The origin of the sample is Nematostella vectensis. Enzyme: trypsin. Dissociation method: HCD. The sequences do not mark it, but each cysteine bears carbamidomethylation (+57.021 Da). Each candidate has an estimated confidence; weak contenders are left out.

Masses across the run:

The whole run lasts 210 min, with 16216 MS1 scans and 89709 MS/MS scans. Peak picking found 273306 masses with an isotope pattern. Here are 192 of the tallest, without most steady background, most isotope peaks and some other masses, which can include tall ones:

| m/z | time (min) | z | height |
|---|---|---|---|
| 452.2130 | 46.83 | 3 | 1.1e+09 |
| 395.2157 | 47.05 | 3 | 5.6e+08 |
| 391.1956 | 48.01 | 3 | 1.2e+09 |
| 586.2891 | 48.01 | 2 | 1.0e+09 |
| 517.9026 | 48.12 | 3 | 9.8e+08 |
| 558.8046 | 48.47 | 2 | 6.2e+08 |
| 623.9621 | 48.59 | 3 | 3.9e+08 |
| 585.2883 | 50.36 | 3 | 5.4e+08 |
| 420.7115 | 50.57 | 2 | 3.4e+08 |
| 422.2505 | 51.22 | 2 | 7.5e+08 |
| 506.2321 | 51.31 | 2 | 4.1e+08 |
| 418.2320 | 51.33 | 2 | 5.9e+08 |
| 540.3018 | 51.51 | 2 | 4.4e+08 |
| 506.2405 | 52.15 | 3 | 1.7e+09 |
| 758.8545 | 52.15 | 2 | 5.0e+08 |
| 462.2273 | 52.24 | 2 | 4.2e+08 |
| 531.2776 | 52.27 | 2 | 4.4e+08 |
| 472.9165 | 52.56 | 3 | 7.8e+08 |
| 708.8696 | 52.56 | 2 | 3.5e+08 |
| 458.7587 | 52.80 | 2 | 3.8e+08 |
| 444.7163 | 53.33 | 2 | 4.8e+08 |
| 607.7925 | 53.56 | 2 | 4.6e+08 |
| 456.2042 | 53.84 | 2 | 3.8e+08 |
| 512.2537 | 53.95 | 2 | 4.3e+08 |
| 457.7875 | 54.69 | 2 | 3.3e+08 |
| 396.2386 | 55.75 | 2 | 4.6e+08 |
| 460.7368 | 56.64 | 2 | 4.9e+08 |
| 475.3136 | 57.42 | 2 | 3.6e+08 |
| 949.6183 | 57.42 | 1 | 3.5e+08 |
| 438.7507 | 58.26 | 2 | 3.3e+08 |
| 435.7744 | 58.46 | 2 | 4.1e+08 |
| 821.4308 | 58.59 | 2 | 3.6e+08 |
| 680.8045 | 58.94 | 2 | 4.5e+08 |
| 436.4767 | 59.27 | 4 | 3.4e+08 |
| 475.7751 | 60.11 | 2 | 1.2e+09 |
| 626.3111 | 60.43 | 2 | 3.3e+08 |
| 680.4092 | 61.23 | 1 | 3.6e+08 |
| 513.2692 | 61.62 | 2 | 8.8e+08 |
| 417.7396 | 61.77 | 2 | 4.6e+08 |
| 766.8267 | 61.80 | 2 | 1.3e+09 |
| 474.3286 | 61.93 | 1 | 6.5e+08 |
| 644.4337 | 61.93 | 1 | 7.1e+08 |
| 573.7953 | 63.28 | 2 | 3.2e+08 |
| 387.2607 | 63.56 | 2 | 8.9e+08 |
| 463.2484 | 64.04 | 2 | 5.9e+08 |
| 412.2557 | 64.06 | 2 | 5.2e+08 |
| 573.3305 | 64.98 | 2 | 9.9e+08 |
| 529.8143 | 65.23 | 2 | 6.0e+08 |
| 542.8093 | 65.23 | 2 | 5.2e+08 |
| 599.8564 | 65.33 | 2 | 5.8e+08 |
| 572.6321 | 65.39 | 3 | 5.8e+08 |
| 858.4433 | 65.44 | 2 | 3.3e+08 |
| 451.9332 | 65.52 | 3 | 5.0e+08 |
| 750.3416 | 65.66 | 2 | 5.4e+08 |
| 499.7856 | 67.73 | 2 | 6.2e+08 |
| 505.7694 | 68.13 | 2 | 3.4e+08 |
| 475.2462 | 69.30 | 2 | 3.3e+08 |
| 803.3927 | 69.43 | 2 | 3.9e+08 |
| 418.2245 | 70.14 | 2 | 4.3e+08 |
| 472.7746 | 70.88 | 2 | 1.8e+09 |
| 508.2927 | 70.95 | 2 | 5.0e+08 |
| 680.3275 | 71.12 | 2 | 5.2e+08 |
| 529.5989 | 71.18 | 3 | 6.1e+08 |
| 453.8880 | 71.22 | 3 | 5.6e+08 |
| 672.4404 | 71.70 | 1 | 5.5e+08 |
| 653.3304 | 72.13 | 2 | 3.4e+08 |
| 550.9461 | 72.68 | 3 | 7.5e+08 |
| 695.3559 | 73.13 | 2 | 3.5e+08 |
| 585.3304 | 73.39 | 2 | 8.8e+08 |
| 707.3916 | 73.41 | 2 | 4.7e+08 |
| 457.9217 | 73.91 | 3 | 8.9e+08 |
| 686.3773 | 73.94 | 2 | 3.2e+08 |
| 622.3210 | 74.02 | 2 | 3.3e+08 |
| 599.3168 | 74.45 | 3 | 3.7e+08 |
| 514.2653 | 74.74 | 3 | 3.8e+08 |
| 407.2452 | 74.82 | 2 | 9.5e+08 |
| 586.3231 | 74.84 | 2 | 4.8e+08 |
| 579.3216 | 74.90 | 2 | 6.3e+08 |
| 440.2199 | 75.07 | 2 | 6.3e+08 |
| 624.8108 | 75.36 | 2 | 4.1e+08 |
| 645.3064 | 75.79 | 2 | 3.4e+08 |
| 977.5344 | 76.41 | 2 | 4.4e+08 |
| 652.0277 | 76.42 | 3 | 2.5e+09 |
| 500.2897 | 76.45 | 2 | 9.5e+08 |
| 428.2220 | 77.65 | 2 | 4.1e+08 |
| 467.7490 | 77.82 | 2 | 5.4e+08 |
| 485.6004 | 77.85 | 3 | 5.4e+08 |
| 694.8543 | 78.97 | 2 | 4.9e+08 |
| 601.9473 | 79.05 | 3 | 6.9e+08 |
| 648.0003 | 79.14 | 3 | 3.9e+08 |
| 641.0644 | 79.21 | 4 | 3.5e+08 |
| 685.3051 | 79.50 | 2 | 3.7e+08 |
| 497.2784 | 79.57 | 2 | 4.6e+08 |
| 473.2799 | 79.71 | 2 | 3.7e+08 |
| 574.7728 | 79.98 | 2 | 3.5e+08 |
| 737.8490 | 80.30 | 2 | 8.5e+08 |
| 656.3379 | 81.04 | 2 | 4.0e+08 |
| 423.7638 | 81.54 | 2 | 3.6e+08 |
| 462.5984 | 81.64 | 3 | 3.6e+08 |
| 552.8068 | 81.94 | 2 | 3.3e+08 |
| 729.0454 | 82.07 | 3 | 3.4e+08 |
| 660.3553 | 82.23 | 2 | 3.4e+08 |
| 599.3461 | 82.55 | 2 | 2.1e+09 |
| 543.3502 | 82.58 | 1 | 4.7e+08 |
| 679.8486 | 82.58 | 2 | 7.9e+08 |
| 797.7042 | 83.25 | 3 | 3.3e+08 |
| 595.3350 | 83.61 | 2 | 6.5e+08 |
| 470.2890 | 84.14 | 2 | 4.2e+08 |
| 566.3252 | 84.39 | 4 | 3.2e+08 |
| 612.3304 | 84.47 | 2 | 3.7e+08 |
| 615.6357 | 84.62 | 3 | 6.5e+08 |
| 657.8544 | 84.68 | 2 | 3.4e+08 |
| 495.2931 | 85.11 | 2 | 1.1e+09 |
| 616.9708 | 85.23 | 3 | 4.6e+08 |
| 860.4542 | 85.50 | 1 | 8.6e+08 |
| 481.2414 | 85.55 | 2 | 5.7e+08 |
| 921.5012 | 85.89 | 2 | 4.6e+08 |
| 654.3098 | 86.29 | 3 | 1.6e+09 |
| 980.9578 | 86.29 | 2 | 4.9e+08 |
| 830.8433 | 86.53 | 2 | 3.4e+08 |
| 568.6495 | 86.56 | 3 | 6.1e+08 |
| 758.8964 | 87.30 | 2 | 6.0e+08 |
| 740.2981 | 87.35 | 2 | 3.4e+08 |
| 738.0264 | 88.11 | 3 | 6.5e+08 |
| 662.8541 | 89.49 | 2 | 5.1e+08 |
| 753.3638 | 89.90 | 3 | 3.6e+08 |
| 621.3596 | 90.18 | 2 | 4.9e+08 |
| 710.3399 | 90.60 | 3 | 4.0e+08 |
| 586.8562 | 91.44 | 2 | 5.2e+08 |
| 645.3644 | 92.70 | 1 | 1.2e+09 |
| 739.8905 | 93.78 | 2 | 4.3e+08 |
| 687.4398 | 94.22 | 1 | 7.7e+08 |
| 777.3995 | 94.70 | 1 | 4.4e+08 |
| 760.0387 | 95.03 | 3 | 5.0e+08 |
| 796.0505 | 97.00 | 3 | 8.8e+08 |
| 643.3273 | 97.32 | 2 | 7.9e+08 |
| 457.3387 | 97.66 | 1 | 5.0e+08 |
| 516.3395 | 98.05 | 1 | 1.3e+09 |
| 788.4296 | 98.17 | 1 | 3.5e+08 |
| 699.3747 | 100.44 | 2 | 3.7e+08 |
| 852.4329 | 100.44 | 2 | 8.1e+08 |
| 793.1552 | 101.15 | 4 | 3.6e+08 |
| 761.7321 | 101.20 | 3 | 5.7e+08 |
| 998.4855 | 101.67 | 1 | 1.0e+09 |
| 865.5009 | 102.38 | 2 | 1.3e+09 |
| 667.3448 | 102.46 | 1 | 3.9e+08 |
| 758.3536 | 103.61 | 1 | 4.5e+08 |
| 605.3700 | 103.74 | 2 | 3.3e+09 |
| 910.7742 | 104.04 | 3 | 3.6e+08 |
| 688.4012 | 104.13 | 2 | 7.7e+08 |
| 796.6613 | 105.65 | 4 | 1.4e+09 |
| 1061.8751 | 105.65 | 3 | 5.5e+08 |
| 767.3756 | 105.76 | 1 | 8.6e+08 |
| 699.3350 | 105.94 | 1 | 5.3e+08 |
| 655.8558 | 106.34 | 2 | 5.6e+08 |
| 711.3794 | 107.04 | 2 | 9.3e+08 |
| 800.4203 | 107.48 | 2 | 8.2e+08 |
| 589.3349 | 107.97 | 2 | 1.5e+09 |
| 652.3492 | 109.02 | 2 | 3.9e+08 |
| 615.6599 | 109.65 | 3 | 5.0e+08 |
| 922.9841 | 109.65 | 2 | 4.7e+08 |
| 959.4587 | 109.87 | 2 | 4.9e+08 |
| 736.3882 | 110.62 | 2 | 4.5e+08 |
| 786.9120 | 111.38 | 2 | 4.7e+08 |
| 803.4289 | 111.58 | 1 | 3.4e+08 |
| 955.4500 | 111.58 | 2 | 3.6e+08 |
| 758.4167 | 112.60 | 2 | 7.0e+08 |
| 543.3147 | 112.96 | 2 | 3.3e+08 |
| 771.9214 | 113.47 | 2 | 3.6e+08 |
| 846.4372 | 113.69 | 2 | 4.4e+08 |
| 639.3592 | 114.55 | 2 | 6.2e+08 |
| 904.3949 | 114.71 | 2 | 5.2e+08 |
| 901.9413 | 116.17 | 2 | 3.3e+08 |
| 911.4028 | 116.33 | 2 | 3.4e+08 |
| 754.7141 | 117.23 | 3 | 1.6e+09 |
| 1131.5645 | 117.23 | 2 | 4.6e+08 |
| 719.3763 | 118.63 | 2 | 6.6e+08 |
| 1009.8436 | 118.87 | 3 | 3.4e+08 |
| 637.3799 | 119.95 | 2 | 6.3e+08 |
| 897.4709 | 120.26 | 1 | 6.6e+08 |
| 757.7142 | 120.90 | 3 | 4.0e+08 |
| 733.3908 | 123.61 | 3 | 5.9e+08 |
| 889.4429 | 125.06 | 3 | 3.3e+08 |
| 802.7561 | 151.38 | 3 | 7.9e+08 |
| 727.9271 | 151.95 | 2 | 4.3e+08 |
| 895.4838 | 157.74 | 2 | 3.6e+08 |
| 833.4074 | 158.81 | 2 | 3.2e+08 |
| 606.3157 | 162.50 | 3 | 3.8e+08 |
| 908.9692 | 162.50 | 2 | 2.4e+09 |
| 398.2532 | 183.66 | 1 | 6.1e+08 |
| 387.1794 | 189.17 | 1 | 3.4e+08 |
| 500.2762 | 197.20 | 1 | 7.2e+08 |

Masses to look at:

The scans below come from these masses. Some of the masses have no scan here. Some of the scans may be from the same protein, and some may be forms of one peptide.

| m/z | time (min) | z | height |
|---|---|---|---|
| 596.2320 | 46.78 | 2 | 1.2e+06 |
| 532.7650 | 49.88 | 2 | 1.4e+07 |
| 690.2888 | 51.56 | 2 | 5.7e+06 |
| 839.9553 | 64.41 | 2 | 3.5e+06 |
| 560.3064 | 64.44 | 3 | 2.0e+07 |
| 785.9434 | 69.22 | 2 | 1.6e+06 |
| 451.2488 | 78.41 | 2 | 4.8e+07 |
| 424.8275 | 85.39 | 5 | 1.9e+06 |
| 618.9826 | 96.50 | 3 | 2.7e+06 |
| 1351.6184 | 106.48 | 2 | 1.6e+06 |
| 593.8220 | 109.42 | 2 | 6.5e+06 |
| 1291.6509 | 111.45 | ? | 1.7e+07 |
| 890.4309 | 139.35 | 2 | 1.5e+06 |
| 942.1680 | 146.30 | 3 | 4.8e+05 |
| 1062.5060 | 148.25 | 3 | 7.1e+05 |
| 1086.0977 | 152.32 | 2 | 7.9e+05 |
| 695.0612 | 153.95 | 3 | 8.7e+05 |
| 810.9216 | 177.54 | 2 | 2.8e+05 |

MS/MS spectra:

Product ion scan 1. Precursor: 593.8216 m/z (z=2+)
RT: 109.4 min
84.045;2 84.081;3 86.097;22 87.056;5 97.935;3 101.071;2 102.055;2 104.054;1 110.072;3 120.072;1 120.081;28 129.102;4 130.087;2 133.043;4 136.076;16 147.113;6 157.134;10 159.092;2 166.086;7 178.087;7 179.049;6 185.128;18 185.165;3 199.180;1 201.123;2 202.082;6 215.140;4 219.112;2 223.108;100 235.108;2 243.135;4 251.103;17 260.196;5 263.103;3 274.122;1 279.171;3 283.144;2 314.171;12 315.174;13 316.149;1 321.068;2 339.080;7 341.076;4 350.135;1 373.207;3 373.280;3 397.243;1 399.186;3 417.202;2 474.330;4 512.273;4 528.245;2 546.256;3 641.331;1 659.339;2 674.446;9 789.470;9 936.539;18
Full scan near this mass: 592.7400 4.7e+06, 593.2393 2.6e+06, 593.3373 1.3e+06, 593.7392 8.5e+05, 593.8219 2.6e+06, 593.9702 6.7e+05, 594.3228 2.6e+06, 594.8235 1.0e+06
Best match: SYFDSLTILK - 99%
Source protein: Gelsolin-like domain-containing protein (NEMVEDRAFT_v1g177729, A7RGU9)
Interpreted peaks: 147.113 -> y1+, 260.196 -> y2+, 373.280 -> y3+, 474.330 -> y4+, 674.446 -> y6+, 789.470 -> y7+, 936.539 -> y8+, 251.103 -> b2+, 129.102 -> y1-H2O+, 130.087 -> y1-NH3+, 223.108 -> a2+, 201.123 -> SL internal, 215.140 -> LT internal, 235.108 -> FD-CO internal, 263.103 -> FD internal, 316.149 -> DSL internal, 350.135 -> FDS internal, 84.081 -> imm(K-NH3), 86.097 -> imm(L/I), 120.081 -> imm(F), 136.076 -> imm(Y)

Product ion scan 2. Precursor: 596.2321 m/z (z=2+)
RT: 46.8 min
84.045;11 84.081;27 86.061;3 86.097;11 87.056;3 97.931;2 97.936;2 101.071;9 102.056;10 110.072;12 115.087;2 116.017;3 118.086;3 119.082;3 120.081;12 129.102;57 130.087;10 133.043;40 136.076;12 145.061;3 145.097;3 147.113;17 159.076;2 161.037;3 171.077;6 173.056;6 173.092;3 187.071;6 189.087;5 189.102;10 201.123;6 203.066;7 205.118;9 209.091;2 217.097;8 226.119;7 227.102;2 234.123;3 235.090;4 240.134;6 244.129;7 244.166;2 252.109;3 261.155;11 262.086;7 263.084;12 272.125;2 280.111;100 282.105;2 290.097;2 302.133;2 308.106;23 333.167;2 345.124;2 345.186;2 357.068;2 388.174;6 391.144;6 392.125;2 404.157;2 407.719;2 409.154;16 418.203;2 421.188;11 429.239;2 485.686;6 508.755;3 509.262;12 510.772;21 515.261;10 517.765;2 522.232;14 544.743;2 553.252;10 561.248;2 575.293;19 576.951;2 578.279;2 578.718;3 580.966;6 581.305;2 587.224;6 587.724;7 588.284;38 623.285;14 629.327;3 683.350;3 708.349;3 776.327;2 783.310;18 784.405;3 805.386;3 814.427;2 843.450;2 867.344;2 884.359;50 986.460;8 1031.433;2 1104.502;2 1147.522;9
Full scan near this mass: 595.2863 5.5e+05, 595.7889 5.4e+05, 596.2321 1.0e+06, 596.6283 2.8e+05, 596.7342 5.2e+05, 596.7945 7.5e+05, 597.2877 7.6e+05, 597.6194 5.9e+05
Best match: CFTCTTCNK - 99%
Source protein: Cysteine-rich protein 1 (NEMVEDRAFT_v1g78916, A7RFC8)
Interpreted peaks: 147.113 -> y1+, 261.155 -> y2+, 421.188 -> y3+, 522.232 -> y4+, 623.285 -> y5+, 783.310 -> y6+, 884.359 -> y7+, 1031.433 -> y8+, 308.106 -> b2+, 409.154 -> b3+, 129.102 -> y1-H2O+, 130.087 -> y1-NH3+, 244.129 -> y2-NH3+, 404.157 -> y3-NH3+, 867.344 -> y7-NH3+, 290.097 -> b2-H2O+, 391.144 -> b3-H2O+, 133.043 -> a1+, 280.111 -> a2+, 587.224 -> p-H2O++, 587.724 -> p-NH3++, 262.086 -> TC internal, 84.081 -> imm(K-NH3), 87.056 -> imm(N), 120.081 -> imm(F)

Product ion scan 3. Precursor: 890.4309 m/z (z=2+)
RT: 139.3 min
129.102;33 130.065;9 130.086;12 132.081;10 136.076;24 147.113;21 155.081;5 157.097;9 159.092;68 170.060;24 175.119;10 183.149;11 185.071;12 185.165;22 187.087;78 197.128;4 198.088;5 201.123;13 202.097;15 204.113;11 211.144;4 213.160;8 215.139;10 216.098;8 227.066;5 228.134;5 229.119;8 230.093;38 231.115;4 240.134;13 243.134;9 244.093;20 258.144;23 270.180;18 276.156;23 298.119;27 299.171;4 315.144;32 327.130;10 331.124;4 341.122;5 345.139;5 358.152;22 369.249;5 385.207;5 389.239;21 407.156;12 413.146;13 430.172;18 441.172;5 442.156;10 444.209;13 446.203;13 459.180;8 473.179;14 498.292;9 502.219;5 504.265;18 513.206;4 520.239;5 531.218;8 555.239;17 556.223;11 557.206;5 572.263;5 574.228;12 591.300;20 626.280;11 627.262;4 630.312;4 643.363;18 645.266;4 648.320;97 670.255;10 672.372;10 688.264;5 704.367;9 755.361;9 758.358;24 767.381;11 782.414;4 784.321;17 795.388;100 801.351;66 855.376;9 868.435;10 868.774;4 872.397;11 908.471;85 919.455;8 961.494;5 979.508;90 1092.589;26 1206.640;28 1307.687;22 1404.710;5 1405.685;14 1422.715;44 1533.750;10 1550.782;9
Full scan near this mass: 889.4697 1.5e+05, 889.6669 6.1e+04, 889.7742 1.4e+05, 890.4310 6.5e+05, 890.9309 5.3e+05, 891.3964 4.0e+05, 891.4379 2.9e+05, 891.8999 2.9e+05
Best match: [+43.0058]-WQDTNLALFGSDIEK - 55%
Source protein: Gelsolin-like domain-containing protein (NEMVEDRAFT_v1g177729, A7RGU9), if the peptide is right
Interpreted peaks: 147.113 -> y1+, 276.156 -> y2+, 389.239 -> y3+, 504.265 -> y4+, 591.300 -> y5+, 648.320 -> y6+, 795.388 -> y7+, 908.471 -> y8+, 979.508 -> y9+, 1092.589 -> y10+, 1206.640 -> y11+, 1307.687 -> y12+, 1422.715 -> y13+, 1550.782 -> y14+, 230.093 -> b1+, 358.152 -> b2+, 473.179 -> b3+, 574.228 -> b4+, 688.264 -> b5+, 801.351 -> b6+, 872.397 -> b7+, 129.102 -> y1-H2O+, 130.086 -> y1-NH3+, 258.144 -> y2-H2O+, 630.312 -> y6-H2O+, 961.494 -> y9-H2O+, 1404.710 -> y13-H2O+, 1405.685 -> y13-NH3+, 1533.750 -> y14-NH3+, 767.381 -> y14-NH3++, 341.122 -> b2-NH3+, 556.223 -> b4-H2O+, 557.206 -> b4-NH3+, 670.255 -> b5-H2O+, 784.321 -> b6-NH3+, 202.097 -> a1+, 198.088 -> TN-H2O internal, 201.123 -> DI-CO internal, 215.139 -> IE-CO internal, 216.098 -> TN internal, 228.134 -> NL internal, 229.119 -> DI internal, 243.134 -> IE internal, 244.093 -> QD internal, 299.171 -> NLA internal, 327.130 -> QDT-H2O internal, 331.124 -> DTN internal, 345.139 -> QDT internal, 407.156 -> FGSD internal, 444.209 -> DTNL internal, 159.092 -> imm(W)

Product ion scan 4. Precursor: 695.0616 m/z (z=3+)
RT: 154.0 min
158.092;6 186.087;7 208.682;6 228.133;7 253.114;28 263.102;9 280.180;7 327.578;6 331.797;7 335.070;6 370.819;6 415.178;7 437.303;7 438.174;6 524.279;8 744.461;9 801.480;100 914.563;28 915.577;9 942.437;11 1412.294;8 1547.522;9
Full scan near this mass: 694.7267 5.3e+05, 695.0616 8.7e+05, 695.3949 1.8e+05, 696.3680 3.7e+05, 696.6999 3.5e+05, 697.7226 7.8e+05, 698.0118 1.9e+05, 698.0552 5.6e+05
Best match: NAQMAESPLLLIGGAAATLLK isolated at M+1 - 90%
Source protein: 2-hydroxyacyl-CoA lyase 2 (NEMVEDRAFT_v1g131401, A7STP8)
Interpreted peaks: 744.461 -> y8+, 801.480 -> y9+, 914.563 -> y10+, 186.087 -> b2+, 942.437 -> b9+, 158.092 -> a2+, 228.133 -> IGG internal

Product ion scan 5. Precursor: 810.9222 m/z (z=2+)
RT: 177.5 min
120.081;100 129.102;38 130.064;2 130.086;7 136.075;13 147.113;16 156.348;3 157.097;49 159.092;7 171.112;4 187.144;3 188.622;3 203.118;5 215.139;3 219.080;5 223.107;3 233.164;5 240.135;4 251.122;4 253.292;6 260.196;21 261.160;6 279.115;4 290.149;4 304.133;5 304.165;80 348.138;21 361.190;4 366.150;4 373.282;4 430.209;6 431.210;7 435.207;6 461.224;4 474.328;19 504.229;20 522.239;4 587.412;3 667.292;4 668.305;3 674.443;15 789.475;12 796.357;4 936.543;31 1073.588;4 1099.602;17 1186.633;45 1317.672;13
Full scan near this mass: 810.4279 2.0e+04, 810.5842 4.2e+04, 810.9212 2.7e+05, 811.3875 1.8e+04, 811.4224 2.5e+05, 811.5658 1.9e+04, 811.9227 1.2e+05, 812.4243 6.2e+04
Relative to scan 1, this peptide measures about 434.20 Da heavier. The peaks in common include that scan's y1+, y2+, y3+, y4+, y6+, y7+ and y8+.
Best match: [+43.0058]-LFMSYFDSLTILK - 90%
Source protein: Gelsolin-like domain-containing protein (NEMVEDRAFT_v1g177729, A7RGU9)
Interpreted peaks: 147.113 -> y1+, 260.196 -> y2+, 373.282 -> y3+, 474.328 -> y4+, 587.412 -> y5+, 674.443 -> y6+, 789.475 -> y7+, 936.543 -> y8+, 1099.602 -> y9+, 1186.633 -> y10+, 1317.672 -> y11+, 157.097 -> b1+, 304.165 -> b2+, 435.207 -> b3+, 522.239 -> b4+, 130.086 -> y1-NH3+, 504.229 -> b4-H2O+, 667.292 -> b5-H2O+, 129.102 -> a1+, 187.144 -> LT-CO internal, 215.139 -> LT internal, 219.080 -> MS internal, 251.122 -> FM-CO internal, 279.115 -> FM internal, 348.138 -> FMS-H2O internal, 366.150 -> FMS internal, 120.081 -> imm(F), 136.075 -> imm(Y)

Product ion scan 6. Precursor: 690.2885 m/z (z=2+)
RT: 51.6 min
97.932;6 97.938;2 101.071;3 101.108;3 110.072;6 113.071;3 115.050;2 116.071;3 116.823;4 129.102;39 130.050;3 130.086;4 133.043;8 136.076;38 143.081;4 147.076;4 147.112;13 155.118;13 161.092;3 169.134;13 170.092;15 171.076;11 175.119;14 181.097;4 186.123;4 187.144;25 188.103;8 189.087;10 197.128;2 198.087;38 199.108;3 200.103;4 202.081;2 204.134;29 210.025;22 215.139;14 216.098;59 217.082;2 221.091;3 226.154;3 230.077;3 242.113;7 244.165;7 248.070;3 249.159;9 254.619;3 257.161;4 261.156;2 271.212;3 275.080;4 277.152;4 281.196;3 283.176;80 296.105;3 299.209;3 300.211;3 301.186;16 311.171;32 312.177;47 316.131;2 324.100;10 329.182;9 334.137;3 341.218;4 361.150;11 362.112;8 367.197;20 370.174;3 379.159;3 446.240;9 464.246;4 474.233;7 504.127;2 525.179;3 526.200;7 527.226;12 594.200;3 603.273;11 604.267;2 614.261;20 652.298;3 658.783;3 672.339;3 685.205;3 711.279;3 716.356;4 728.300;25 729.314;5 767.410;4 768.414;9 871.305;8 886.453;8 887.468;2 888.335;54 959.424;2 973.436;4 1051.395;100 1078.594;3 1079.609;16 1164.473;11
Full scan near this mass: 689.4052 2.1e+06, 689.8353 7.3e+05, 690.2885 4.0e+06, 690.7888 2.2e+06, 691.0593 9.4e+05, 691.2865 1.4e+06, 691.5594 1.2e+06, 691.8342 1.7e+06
Best match: GGTIYCNSCYGK - 99%
Source protein: Cysteine-rich protein 1 (NEMVEDRAFT_v1g78916, A7RFC8)
Interpreted peaks: 147.112 -> y1+, 204.134 -> y2+, 367.197 -> y3+, 527.226 -> y4+, 614.261 -> y5+, 728.300 -> y6+, 888.335 -> y7+, 1051.395 -> y8+, 526.200 -> y8++, 1164.473 -> y9+, 115.050 -> b2+, 216.098 -> b3+, 329.182 -> b4+, 129.102 -> y1-H2O+, 130.086 -> y1-NH3+, 186.123 -> y2-H2O+, 711.279 -> y6-NH3+, 871.305 -> y7-NH3+, 198.087 -> b3-H2O+, 311.171 -> b4-H2O+, 474.233 -> b5-H2O+, 188.103 -> a3+, 301.186 -> a4+, 187.144 -> TI-CO internal, 197.128 -> TI-H2O internal, 202.081 -> NS internal, 215.139 -> TI internal, 221.091 -> YG internal, 248.070 -> SC internal, 249.159 -> IY-CO internal, 275.080 -> CN internal, 277.152 -> IY internal, 296.105 -> YC-CO internal, 324.100 -> YC internal, 362.112 -> CNS internal, 525.179 -> YCNS internal, 101.108 -> imm(K), 133.043 -> imm(C(cam)), 136.076 -> imm(Y)

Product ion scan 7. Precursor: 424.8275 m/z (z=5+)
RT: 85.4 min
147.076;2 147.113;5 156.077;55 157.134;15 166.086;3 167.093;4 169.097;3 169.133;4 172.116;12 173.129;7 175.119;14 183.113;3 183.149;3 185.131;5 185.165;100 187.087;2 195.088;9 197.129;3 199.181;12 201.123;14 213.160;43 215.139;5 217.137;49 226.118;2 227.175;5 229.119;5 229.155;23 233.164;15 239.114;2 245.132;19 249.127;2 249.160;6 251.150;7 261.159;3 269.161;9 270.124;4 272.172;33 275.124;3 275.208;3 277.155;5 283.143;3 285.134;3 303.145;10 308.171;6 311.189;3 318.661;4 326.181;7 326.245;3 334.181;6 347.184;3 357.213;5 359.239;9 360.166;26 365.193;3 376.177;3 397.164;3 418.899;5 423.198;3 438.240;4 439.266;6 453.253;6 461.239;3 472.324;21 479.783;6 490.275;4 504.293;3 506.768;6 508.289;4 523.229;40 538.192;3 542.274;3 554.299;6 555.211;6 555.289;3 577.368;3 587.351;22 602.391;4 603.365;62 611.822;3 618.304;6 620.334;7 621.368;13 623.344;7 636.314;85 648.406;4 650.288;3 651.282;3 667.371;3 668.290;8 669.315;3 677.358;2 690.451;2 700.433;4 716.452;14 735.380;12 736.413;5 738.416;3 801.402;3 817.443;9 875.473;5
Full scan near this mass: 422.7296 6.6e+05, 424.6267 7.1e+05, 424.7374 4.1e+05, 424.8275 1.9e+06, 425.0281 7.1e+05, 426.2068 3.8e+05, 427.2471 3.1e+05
Best match: VNTHSDLINLHHALDLGHL isolated at M+1 - 90%
Source protein: Eyes absent homolog (eya, A0A1T4JGY9)
Interpreted peaks: 269.161 -> y2+, 326.181 -> y3+, 439.266 -> y4+, 554.299 -> y5+, 667.371 -> y6+, 738.416 -> y7+, 875.473 -> y8+, 438.240 -> y8++, 506.768 -> y9++, 620.334 -> y11++, 461.239 -> b12+++, 251.150 -> y2-H2O+, 308.171 -> y3-H2O+, 611.822 -> y11-NH3++

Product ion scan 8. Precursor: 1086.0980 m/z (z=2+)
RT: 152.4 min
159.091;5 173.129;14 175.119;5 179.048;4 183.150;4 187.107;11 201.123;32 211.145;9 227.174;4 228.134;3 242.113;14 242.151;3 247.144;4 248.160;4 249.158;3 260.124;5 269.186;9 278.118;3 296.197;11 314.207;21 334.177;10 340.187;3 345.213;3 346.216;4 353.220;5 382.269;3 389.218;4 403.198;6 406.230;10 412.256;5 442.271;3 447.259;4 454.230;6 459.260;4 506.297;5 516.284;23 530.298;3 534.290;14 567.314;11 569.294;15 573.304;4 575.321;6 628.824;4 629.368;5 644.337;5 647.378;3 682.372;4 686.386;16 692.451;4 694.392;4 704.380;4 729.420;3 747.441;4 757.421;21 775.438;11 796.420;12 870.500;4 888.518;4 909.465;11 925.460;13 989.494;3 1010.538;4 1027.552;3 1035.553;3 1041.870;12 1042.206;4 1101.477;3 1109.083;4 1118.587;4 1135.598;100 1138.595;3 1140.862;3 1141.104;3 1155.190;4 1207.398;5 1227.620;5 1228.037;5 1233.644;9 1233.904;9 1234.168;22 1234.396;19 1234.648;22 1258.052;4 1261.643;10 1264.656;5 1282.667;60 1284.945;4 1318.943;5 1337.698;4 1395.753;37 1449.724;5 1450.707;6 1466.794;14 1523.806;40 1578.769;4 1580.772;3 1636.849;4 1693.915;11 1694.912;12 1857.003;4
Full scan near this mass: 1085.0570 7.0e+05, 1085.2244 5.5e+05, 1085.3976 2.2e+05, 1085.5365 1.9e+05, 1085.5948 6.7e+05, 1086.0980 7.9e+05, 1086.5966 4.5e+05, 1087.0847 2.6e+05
Best match: SLLYGLGALFPIENIYSATK isolated at M+1 - 99%
Source protein: Eyes absent homolog (eya, A0A1T4JGY9)
Interpreted peaks: 248.160 -> y2+, 406.230 -> y4+, 569.294 -> y5+, 682.372 -> y6+, 796.420 -> y7+, 925.460 -> y8+, 1135.598 -> y10+, 1282.667 -> y11+, 1395.753 -> y12+, 1466.794 -> y13+, 1523.806 -> y14+, 1693.915 -> y16+, 201.123 -> b2+, 314.207 -> b3+, 534.290 -> b5+, 647.378 -> b6+, 775.438 -> b8+, 888.518 -> b9+, 1264.656 -> y11-H2O+, 296.197 -> b3-H2O+, 459.260 -> b4-H2O+, 516.284 -> b5-H2O+, 629.368 -> b6-H2O+, 686.386 -> b7-H2O+, 757.421 -> b8-H2O+, 870.500 -> b9-H2O+, 173.129 -> a2+, 506.297 -> a5+, 747.441 -> a8+, 183.150 -> PI-CO internal, 211.145 -> PI internal, 227.174 -> LL internal, 228.134 -> NI internal, 242.113 -> SAT-H2O internal, 242.151 -> LGA internal, 260.124 -> SAT internal, 334.177 -> LYG internal, 340.187 -> PIE internal, 389.218 -> GALF internal, 447.259 -> LLYG internal, 454.230 -> PIEN internal, 567.314 -> PIENI internal, 1694.912 -> y16+ 13C

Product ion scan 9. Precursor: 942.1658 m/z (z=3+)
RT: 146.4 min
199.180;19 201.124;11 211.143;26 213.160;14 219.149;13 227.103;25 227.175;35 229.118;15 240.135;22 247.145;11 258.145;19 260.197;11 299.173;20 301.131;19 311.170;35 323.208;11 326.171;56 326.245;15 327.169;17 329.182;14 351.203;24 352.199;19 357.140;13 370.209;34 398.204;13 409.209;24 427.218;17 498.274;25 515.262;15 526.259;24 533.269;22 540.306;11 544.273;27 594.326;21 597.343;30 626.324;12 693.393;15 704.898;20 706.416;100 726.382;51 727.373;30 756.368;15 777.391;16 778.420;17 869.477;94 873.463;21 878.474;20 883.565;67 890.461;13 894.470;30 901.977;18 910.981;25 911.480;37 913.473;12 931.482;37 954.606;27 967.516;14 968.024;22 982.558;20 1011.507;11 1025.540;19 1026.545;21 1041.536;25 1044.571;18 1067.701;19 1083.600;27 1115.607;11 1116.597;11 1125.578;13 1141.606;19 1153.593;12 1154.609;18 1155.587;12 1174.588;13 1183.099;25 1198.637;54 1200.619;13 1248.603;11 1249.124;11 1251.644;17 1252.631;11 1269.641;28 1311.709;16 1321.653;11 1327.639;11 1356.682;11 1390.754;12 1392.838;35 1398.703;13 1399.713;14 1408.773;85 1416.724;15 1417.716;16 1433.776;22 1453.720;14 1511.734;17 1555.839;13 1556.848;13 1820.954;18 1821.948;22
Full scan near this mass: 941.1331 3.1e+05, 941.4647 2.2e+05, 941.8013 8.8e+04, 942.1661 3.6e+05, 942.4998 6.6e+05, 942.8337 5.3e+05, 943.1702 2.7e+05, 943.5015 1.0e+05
Best match: VAQSGTPGPVFVEFPIDTLYPYSLVK - 90%
Source protein: 2-hydroxyacyl-CoA lyase 2 (NEMVEDRAFT_v1g131401, A7STP8)
Interpreted peaks: 706.416 -> y6+, 869.477 -> y7+, 982.558 -> y8+, 1083.600 -> y9+, 1198.637 -> y10+, 1311.709 -> y11+, 1408.773 -> y12+, 704.898 -> y12++, 1555.839 -> y13+, 778.420 -> y13++, 299.173 -> b3+, 544.273 -> b6+, 894.470 -> b10+, 1041.536 -> b11+, 1269.641 -> b13+, 1416.724 -> b14+, 1390.754 -> y12-H2O+, 1183.099 -> y21-NH3++, 526.259 -> b6-H2O+, 777.391 -> b9-H2O+, 1251.644 -> b13-H2O+, 1252.631 -> b13-NH3+, 1398.703 -> b14-H2O+, 1399.713 -> b14-NH3+, 326.171 -> PID internal, 351.203 -> PGPV internal, 427.218 -> PIDT internal, 498.274 -> PGPVF internal, 540.306 -> PIDTL internal, 597.343 -> PGPVFV internal, 1417.716 -> b14+ 13C, 1556.848 -> y13+ 13C

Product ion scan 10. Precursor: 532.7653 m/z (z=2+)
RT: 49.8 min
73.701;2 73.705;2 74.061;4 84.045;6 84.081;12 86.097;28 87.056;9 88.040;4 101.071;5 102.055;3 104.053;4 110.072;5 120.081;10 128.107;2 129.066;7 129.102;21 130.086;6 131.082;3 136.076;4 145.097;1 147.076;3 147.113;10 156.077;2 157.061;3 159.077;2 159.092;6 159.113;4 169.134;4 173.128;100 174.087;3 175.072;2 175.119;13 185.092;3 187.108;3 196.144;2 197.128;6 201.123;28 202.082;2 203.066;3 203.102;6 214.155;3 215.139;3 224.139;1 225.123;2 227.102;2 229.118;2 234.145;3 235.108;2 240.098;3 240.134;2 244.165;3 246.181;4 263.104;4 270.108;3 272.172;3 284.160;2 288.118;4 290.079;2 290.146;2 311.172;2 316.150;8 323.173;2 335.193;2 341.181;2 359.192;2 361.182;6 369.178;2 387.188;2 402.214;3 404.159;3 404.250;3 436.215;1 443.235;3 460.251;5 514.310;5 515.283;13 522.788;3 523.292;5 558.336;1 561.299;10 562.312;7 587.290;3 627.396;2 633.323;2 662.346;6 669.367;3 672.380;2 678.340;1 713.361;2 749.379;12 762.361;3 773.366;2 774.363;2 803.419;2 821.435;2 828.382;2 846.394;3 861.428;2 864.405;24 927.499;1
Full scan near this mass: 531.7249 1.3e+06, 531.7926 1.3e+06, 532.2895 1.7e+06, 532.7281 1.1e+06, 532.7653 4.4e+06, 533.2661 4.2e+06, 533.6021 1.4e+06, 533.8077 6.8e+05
Best match: SLDSTTVADR - 99%
Source protein: Cysteine-rich protein 1 (NEMVEDRAFT_v1g78916, A7RFC8)
Interpreted peaks: 175.119 -> y1+, 290.146 -> y2+, 361.182 -> y3+, 460.251 -> y4+, 561.299 -> y5+, 662.346 -> y6+, 749.379 -> y7+, 864.405 -> y8+, 201.123 -> b2+, 316.150 -> b3+, 846.394 -> y8-H2O+, 173.128 -> a2+, 175.072 -> DS-CO internal, 185.092 -> TT-H2O internal, 203.066 -> DS internal, 203.102 -> TT internal, 229.118 -> LD internal, 387.188 -> TVAD internal, 74.061 -> imm(T), 86.097 -> imm(L/I), 88.040 -> imm(D)

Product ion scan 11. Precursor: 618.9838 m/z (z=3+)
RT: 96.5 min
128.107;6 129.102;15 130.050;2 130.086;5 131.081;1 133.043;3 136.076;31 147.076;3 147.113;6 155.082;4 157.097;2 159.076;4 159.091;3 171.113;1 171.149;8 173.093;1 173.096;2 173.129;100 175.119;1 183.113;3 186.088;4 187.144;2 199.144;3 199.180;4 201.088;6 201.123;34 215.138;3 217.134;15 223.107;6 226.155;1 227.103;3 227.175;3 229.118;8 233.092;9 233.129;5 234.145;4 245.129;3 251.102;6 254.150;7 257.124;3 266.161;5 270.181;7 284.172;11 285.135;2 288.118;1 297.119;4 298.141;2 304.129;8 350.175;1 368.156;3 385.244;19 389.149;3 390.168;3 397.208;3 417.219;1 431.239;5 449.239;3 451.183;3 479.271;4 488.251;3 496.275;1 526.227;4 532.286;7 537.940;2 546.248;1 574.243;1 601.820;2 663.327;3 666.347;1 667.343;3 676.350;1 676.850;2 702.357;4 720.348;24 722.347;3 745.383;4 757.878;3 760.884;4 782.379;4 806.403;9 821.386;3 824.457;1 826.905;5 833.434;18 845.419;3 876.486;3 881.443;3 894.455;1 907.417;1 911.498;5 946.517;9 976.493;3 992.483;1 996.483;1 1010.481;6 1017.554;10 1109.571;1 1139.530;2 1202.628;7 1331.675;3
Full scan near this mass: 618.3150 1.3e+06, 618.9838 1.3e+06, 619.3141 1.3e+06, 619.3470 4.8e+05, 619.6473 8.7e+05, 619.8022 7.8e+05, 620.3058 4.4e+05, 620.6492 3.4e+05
Best match: TVYSAEGQALLGMTFHK isolated at M+2 - 99%
Source protein: Cysteine-rich protein 1 (NEMVEDRAFT_v1g78916, A7RFC8)
Interpreted peaks: 147.113 -> y1+, 284.172 -> y2+, 431.239 -> y3+, 532.286 -> y4+, 663.327 -> y5+, 720.348 -> y6+, 833.434 -> y7+, 417.219 -> y7++, 946.517 -> y8+, 1017.554 -> y9+, 1202.628 -> y11+, 601.820 -> y11++, 1331.675 -> y12+, 666.347 -> y12++, 745.383 -> y14++, 826.905 -> y15++, 201.123 -> b2+, 907.417 -> b9+, 129.102 -> y1-H2O+, 130.086 -> y1-NH3+, 266.161 -> y2-H2O+, 183.113 -> b2-H2O+, 173.129 -> a2+, 131.081 -> SA-CO internal, 159.076 -> SA internal, 171.113 -> LG internal, 173.093 -> AE-CO internal, 186.088 -> GQ internal, 199.180 -> LL-CO internal, 201.088 -> AE internal, 223.107 -> YS-CO internal, 227.175 -> LL internal, 233.092 -> YS-H2O internal, 251.102 -> YS internal, 257.124 -> GQA internal, 285.135 -> FH internal, 288.118 -> SAE internal, 451.183 -> YSAE internal, 136.076 -> imm(Y)

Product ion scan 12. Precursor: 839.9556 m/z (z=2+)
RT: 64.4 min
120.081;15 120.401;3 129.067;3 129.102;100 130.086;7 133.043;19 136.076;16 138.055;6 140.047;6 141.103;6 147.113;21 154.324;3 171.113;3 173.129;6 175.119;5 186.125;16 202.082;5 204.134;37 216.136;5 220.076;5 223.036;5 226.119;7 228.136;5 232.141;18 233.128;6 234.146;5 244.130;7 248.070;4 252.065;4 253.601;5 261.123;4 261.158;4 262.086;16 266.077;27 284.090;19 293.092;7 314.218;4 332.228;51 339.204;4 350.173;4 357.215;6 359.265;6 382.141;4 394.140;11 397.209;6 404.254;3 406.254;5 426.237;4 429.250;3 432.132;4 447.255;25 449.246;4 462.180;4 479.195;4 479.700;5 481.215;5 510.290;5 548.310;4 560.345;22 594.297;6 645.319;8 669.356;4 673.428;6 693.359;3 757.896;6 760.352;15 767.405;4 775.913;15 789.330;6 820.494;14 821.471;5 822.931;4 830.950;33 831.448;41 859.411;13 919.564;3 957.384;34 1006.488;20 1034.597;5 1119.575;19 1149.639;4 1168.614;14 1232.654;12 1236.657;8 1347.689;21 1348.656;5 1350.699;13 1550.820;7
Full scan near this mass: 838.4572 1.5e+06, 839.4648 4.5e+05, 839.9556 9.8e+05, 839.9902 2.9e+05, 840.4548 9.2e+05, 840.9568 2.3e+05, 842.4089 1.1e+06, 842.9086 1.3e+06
Best match: KSLNSDDVFILDKGK - 99%
Source protein: Gelsolin-like domain-containing protein (NEMVEDRAFT_v1g177729, A7RGU9)
Interpreted peaks: 147.113 -> y1+, 204.134 -> y2+, 332.228 -> y3+, 447.255 -> y4+, 560.345 -> y5+, 673.428 -> y6+, 820.494 -> y7+, 919.564 -> y8+, 1034.597 -> y9+, 1149.639 -> y10+, 1236.657 -> y11+, 1350.699 -> y12+, 1550.820 -> y14+, 775.913 -> y14++, 216.136 -> b2+, 645.319 -> b6+, 760.352 -> b7+, 859.411 -> b8+, 1006.488 -> b9+, 1119.575 -> b10+, 1232.654 -> b11+, 1347.689 -> b12+, 129.102 -> y1-H2O+, 130.086 -> y1-NH3+, 186.125 -> y2-H2O+, 314.218 -> y3-H2O+, 429.250 -> y4-H2O+, 767.405 -> y14-NH3++, 426.237 -> b4-NH3+, 757.896 -> b14-H2O++, 830.950 -> p-H2O++, 831.448 -> p-NH3++, 202.082 -> NS internal, 228.136 -> LN internal, 244.130 -> DK internal, 357.215 -> LDK internal, 120.081 -> imm(F)

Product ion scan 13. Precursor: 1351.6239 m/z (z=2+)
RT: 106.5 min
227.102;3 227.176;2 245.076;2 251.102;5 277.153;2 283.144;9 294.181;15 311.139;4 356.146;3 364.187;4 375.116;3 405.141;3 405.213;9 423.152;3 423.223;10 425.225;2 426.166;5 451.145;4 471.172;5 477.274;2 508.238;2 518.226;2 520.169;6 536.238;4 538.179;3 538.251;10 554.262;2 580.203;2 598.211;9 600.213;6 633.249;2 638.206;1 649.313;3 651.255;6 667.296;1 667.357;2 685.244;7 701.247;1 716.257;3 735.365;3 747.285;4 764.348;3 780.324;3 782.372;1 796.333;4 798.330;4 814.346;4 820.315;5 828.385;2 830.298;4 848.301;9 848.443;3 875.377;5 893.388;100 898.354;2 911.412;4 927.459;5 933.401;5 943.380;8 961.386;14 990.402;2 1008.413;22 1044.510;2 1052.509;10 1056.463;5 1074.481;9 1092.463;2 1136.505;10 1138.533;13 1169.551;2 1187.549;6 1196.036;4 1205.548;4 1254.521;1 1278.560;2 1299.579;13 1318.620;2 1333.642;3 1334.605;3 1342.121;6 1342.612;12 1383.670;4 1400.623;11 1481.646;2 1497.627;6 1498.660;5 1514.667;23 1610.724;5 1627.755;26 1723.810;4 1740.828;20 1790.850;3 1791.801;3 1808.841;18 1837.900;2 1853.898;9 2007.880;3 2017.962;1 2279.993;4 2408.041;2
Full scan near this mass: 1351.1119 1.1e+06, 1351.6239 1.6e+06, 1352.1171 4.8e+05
Best match: FYDGDSYIILNTYKDPEEDEFK isolated at M+1 - 90%
Source protein: Gelsolin-like domain-containing protein (NEMVEDRAFT_v1g177729, A7RGU9)
Interpreted peaks: 294.181 -> y2+, 423.223 -> y3+, 538.251 -> y4+, 667.296 -> y5+, 796.333 -> y6+, 893.388 -> y7+, 1008.413 -> y8+, 1136.505 -> y9+, 1299.579 -> y10+, 1400.623 -> y11+, 1514.667 -> y12+, 1627.755 -> y13+, 1740.828 -> y14+, 1853.898 -> y15+, 927.459 -> y15++, 1052.509 -> y17++, 1138.533 -> y19++, 1196.036 -> y20++, 311.139 -> b2+, 426.166 -> b3+, 598.211 -> b5+, 685.244 -> b6+, 848.301 -> b7+, 961.386 -> b8+, 1074.481 -> b9+, 1187.549 -> b10+, 1808.841 -> b15+, 2408.041 -> b20+, 277.153 -> y2-NH3+, 405.213 -> y3-H2O+, 875.377 -> y7-H2O+, 990.402 -> y8-H2O+, 1497.627 -> y12-NH3+, 1610.724 -> y13-NH3+, 1723.810 -> y14-NH3+, 580.203 -> b5-H2O+, 830.298 -> b7-H2O+, 943.380 -> b8-H2O+, 1056.463 -> b9-H2O+, 1169.551 -> b10-H2O+, 1790.850 -> b15-H2O+, 1791.801 -> b15-NH3+, 283.144 -> a2+, 820.315 -> a7+, 933.401 -> a8+, 1342.121 -> p-H2O++, 1342.612 -> p-NH3++, 227.102 -> PE internal, 227.176 -> II internal, 245.076 -> ED internal, 251.102 -> SY internal, 356.146 -> PEE internal, 364.187 -> SYI internal, 375.116 -> DGDS internal, 423.152 -> GDSY internal, 451.145 -> YDGD internal, 471.172 -> DPEE internal, 477.274 -> SYII internal, 508.238 -> TYKD internal, 600.213 -> PEEDE internal, 747.285 -> PEEDEF internal

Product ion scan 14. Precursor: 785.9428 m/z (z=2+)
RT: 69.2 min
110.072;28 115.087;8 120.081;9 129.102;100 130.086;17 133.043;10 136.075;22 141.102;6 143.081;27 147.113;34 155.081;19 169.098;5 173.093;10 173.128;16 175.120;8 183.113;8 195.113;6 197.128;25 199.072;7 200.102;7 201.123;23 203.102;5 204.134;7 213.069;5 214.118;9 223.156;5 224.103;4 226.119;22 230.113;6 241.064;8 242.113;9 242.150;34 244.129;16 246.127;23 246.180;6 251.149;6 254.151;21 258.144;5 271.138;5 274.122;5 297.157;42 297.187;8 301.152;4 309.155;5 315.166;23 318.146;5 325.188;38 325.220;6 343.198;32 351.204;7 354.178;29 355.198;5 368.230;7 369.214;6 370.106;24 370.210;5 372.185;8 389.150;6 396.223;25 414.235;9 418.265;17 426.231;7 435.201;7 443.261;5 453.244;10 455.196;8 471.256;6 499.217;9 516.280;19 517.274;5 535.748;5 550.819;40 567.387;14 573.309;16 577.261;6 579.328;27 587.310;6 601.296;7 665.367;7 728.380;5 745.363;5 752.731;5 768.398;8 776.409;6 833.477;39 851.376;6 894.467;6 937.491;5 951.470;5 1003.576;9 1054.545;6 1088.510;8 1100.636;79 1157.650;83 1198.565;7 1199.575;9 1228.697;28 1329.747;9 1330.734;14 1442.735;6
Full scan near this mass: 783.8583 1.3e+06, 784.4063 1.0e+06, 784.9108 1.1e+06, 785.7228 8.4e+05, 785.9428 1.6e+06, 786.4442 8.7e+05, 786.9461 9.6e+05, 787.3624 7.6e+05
Best match: AAVTAGPGLTNTVTAVK - 99%
Source protein: 2-hydroxyacyl-CoA lyase 2 (NEMVEDRAFT_v1g131401, A7STP8)
Interpreted peaks: 147.113 -> y1+, 246.180 -> y2+, 418.265 -> y4+, 833.477 -> y8+, 1003.576 -> y10+, 1100.636 -> y11+, 550.819 -> y11++, 1157.650 -> y12+, 579.328 -> y12++, 1228.697 -> y13+, 1329.747 -> y14+, 665.367 -> y14++, 143.081 -> b2+, 242.150 -> b3+, 343.198 -> b4+, 414.235 -> b5+, 471.256 -> b6+, 1054.545 -> b12+, 129.102 -> y1-H2O+, 130.086 -> y1-NH3+, 325.188 -> b4-H2O+, 396.223 -> b5-H2O+, 453.244 -> b6-H2O+, 115.087 -> a2+, 443.261 -> a6+, 155.081 -> GP internal, 173.093 -> TA internal, 173.128 -> VT-CO internal, 183.113 -> VT-H2O internal, 201.123 -> VT internal, 226.119 -> AGP internal, 230.113 -> TAG internal, 297.157 -> NTV-H2O internal, 315.166 -> NTV internal, 369.214 -> PGLT internal

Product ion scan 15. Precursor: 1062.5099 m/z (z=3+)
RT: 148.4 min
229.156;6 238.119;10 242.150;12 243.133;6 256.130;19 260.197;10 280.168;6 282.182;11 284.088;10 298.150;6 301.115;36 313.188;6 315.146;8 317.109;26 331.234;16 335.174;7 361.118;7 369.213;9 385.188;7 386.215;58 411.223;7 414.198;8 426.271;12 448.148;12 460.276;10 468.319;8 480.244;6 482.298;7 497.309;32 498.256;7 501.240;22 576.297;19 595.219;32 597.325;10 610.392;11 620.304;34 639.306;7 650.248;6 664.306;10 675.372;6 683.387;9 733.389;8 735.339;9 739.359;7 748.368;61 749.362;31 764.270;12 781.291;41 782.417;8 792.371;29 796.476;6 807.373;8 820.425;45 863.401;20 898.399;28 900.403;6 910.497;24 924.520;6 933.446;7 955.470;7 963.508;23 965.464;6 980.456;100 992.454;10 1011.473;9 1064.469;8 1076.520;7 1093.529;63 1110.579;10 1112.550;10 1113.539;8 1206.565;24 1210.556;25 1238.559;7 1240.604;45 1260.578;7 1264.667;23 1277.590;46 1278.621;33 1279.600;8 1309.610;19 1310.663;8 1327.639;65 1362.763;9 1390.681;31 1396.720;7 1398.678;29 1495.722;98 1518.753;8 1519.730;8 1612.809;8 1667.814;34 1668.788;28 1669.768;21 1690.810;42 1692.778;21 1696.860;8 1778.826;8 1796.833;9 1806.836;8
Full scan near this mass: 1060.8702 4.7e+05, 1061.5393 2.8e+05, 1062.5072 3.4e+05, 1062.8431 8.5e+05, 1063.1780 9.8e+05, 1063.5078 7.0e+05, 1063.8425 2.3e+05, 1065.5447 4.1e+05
Best match: NSDMFWKPTVAIQGDPASFLCSLCEALK - 99%
Source protein: 2-hydroxyacyl-CoA lyase 2 (NEMVEDRAFT_v1g131401, A7STP8)
Interpreted peaks: 260.197 -> y2+, 331.234 -> y3+, 460.276 -> y4+, 620.304 -> y5+, 733.389 -> y6+, 820.425 -> y7+, 980.456 -> y8+, 1093.529 -> y9+, 1240.604 -> y10+, 1327.639 -> y11+, 1398.678 -> y12+, 1495.722 -> y13+, 748.368 -> y13++, 317.109 -> b3+, 448.148 -> b4+, 595.219 -> b5+, 781.291 -> b6+, 1206.565 -> b10+, 1277.590 -> b11+, 639.306 -> b11++, 1390.681 -> b12+, 1518.753 -> b13+, 1690.810 -> b15+, 1076.520 -> y9-NH3+, 1309.610 -> y11-H2O+, 739.359 -> y13-H2O++, 1778.826 -> y16-NH3+, 764.270 -> b6-NH3+, 1260.578 -> b11-NH3+, 238.119 -> PAS-H2O internal, 242.150 -> IQ internal, 256.130 -> PAS internal, 301.115 -> QGD internal, 313.188 -> AIQ internal, 361.118 -> CEA internal, 369.213 -> PTVA internal, 414.198 -> IQGD internal, 426.271 -> KPTV internal, 482.298 -> PTVAI internal

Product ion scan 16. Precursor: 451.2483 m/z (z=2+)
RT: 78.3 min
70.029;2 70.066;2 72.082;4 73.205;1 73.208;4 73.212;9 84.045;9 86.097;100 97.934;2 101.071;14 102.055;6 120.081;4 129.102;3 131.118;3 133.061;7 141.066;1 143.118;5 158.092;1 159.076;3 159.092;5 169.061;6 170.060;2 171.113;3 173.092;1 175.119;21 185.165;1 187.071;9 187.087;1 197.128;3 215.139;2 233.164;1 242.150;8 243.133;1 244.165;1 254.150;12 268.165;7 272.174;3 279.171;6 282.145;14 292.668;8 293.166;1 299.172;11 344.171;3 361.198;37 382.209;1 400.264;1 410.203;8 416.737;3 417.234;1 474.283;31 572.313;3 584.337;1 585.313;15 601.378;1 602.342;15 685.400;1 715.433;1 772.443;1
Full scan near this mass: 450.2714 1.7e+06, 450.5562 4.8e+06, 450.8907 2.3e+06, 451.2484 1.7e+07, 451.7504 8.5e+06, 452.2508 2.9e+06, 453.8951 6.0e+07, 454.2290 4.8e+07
Best match: EGLQIWR - 99%
Source protein: Gelsolin-like domain-containing protein (NEMVEDRAFT_v1g177729, A7RGU9)
Interpreted peaks: 175.119 -> y1+, 361.198 -> y2+, 474.283 -> y3+, 602.342 -> y4+, 772.443 -> y6+, 187.071 -> b2+, 158.092 -> y1-NH3+, 344.171 -> y2-NH3+, 585.313 -> y4-NH3+, 169.061 -> b2-H2O+, 282.145 -> b3-H2O+, 410.203 -> b4-H2O+, 102.055 -> a1+, 159.076 -> a2+, 143.118 -> GL-CO internal, 171.113 -> GL internal, 242.150 -> LQ internal, 299.172 -> GLQ internal, 84.045 -> imm(E-H2O), 86.097 -> imm(L/I), 101.071 -> imm(Q), 159.092 -> imm(W)

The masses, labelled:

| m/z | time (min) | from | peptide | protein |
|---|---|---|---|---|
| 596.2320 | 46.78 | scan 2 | CFTCTTCNK | Cysteine-rich protein 1 (A7RFC8) |
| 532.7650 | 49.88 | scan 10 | SLDSTTVADR | Cysteine-rich protein 1 (A7RFC8) |
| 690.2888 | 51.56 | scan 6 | GGTIYCNSCYGK | Cysteine-rich protein 1 (A7RFC8) |
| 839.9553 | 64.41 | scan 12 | KSLNSDDVFILDKGK | Gelsolin-like domain-containing protein (A7RGU9) |
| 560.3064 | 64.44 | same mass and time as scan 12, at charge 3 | KSLNSDDVFILDKGK | Gelsolin-like domain-containing protein (A7RGU9) |
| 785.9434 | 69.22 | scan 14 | AAVTAGPGLTNTVTAVK | 2-hydroxyacyl-CoA lyase 2 (A7STP8) |
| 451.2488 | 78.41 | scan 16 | EGLQIWR | Gelsolin-like domain-containing protein (A7RGU9) |
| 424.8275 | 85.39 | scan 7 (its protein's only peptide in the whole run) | VNTHSDLINLHHALDLGHL isolated at M+1 | eya (rests on one peptide) |
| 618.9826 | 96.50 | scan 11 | TVYSAEGQALLGMTFHK isolated at M+2 | Cysteine-rich protein 1 (A7RFC8) |
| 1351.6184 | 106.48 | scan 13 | FYDGDSYIILNTYKDPEEDEFK isolated at M+1 | Gelsolin-like domain-containing protein (A7RGU9) |
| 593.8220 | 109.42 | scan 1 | SYFDSLTILK | Gelsolin-like domain-containing protein (A7RGU9) |
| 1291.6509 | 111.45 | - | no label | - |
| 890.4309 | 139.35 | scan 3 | [+43.0058]-WQDTNLALFGSDIEK (uncertain) | Gelsolin-like domain-containing protein (A7RGU9), if the peptide is right |
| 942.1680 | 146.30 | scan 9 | VAQSGTPGPVFVEFPIDTLYPYSLVK | 2-hydroxyacyl-CoA lyase 2 (A7STP8) |
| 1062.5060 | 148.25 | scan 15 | NSDMFWKPTVAIQGDPASFLCSLCEALK | 2-hydroxyacyl-CoA lyase 2 (A7STP8) |
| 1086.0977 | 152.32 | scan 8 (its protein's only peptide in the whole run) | SLLYGLGALFPIENIYSATK isolated at M+1 | eya (rests on one peptide) |
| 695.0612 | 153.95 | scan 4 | NAQMAESPLLLIGGAAATLLK isolated at M+1 | 2-hydroxyacyl-CoA lyase 2 (A7STP8) |
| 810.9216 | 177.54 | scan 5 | [+43.0058]-LFMSYFDSLTILK | Gelsolin-like domain-containing protein (A7RGU9) |

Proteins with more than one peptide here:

- Scans 1, 5, 12, 13 and 16: 5 peptides of Gelsolin-like domain-containing protein (NEMVEDRAFT_v1g177729, A7RGU9). These scans cover residues 46-52, 69-90, 137-149 and 189-203 of its 395 residues. Scan 3 may belong here too.
- Scans 2, 6, 10 and 11: 4 peptides of Cysteine-rich protein 1 (NEMVEDRAFT_v1g78916, A7RFC8). These scans cover residues 17-33 and 35-65 of its 87 residues.
- Scans 4, 9, 14 and 15: 4 peptides of 2-hydroxyacyl-CoA lyase 2 (NEMVEDRAFT_v1g131401, A7STP8). These scans cover residues 73-110, 150-175 and 338-365 of its 587 residues.
- Scans 7 and 8: 2 peptides of Eyes absent homolog (eya, A0A1T4JGY9). These scans cover residues 589-608 and 651-669 of its 669 residues.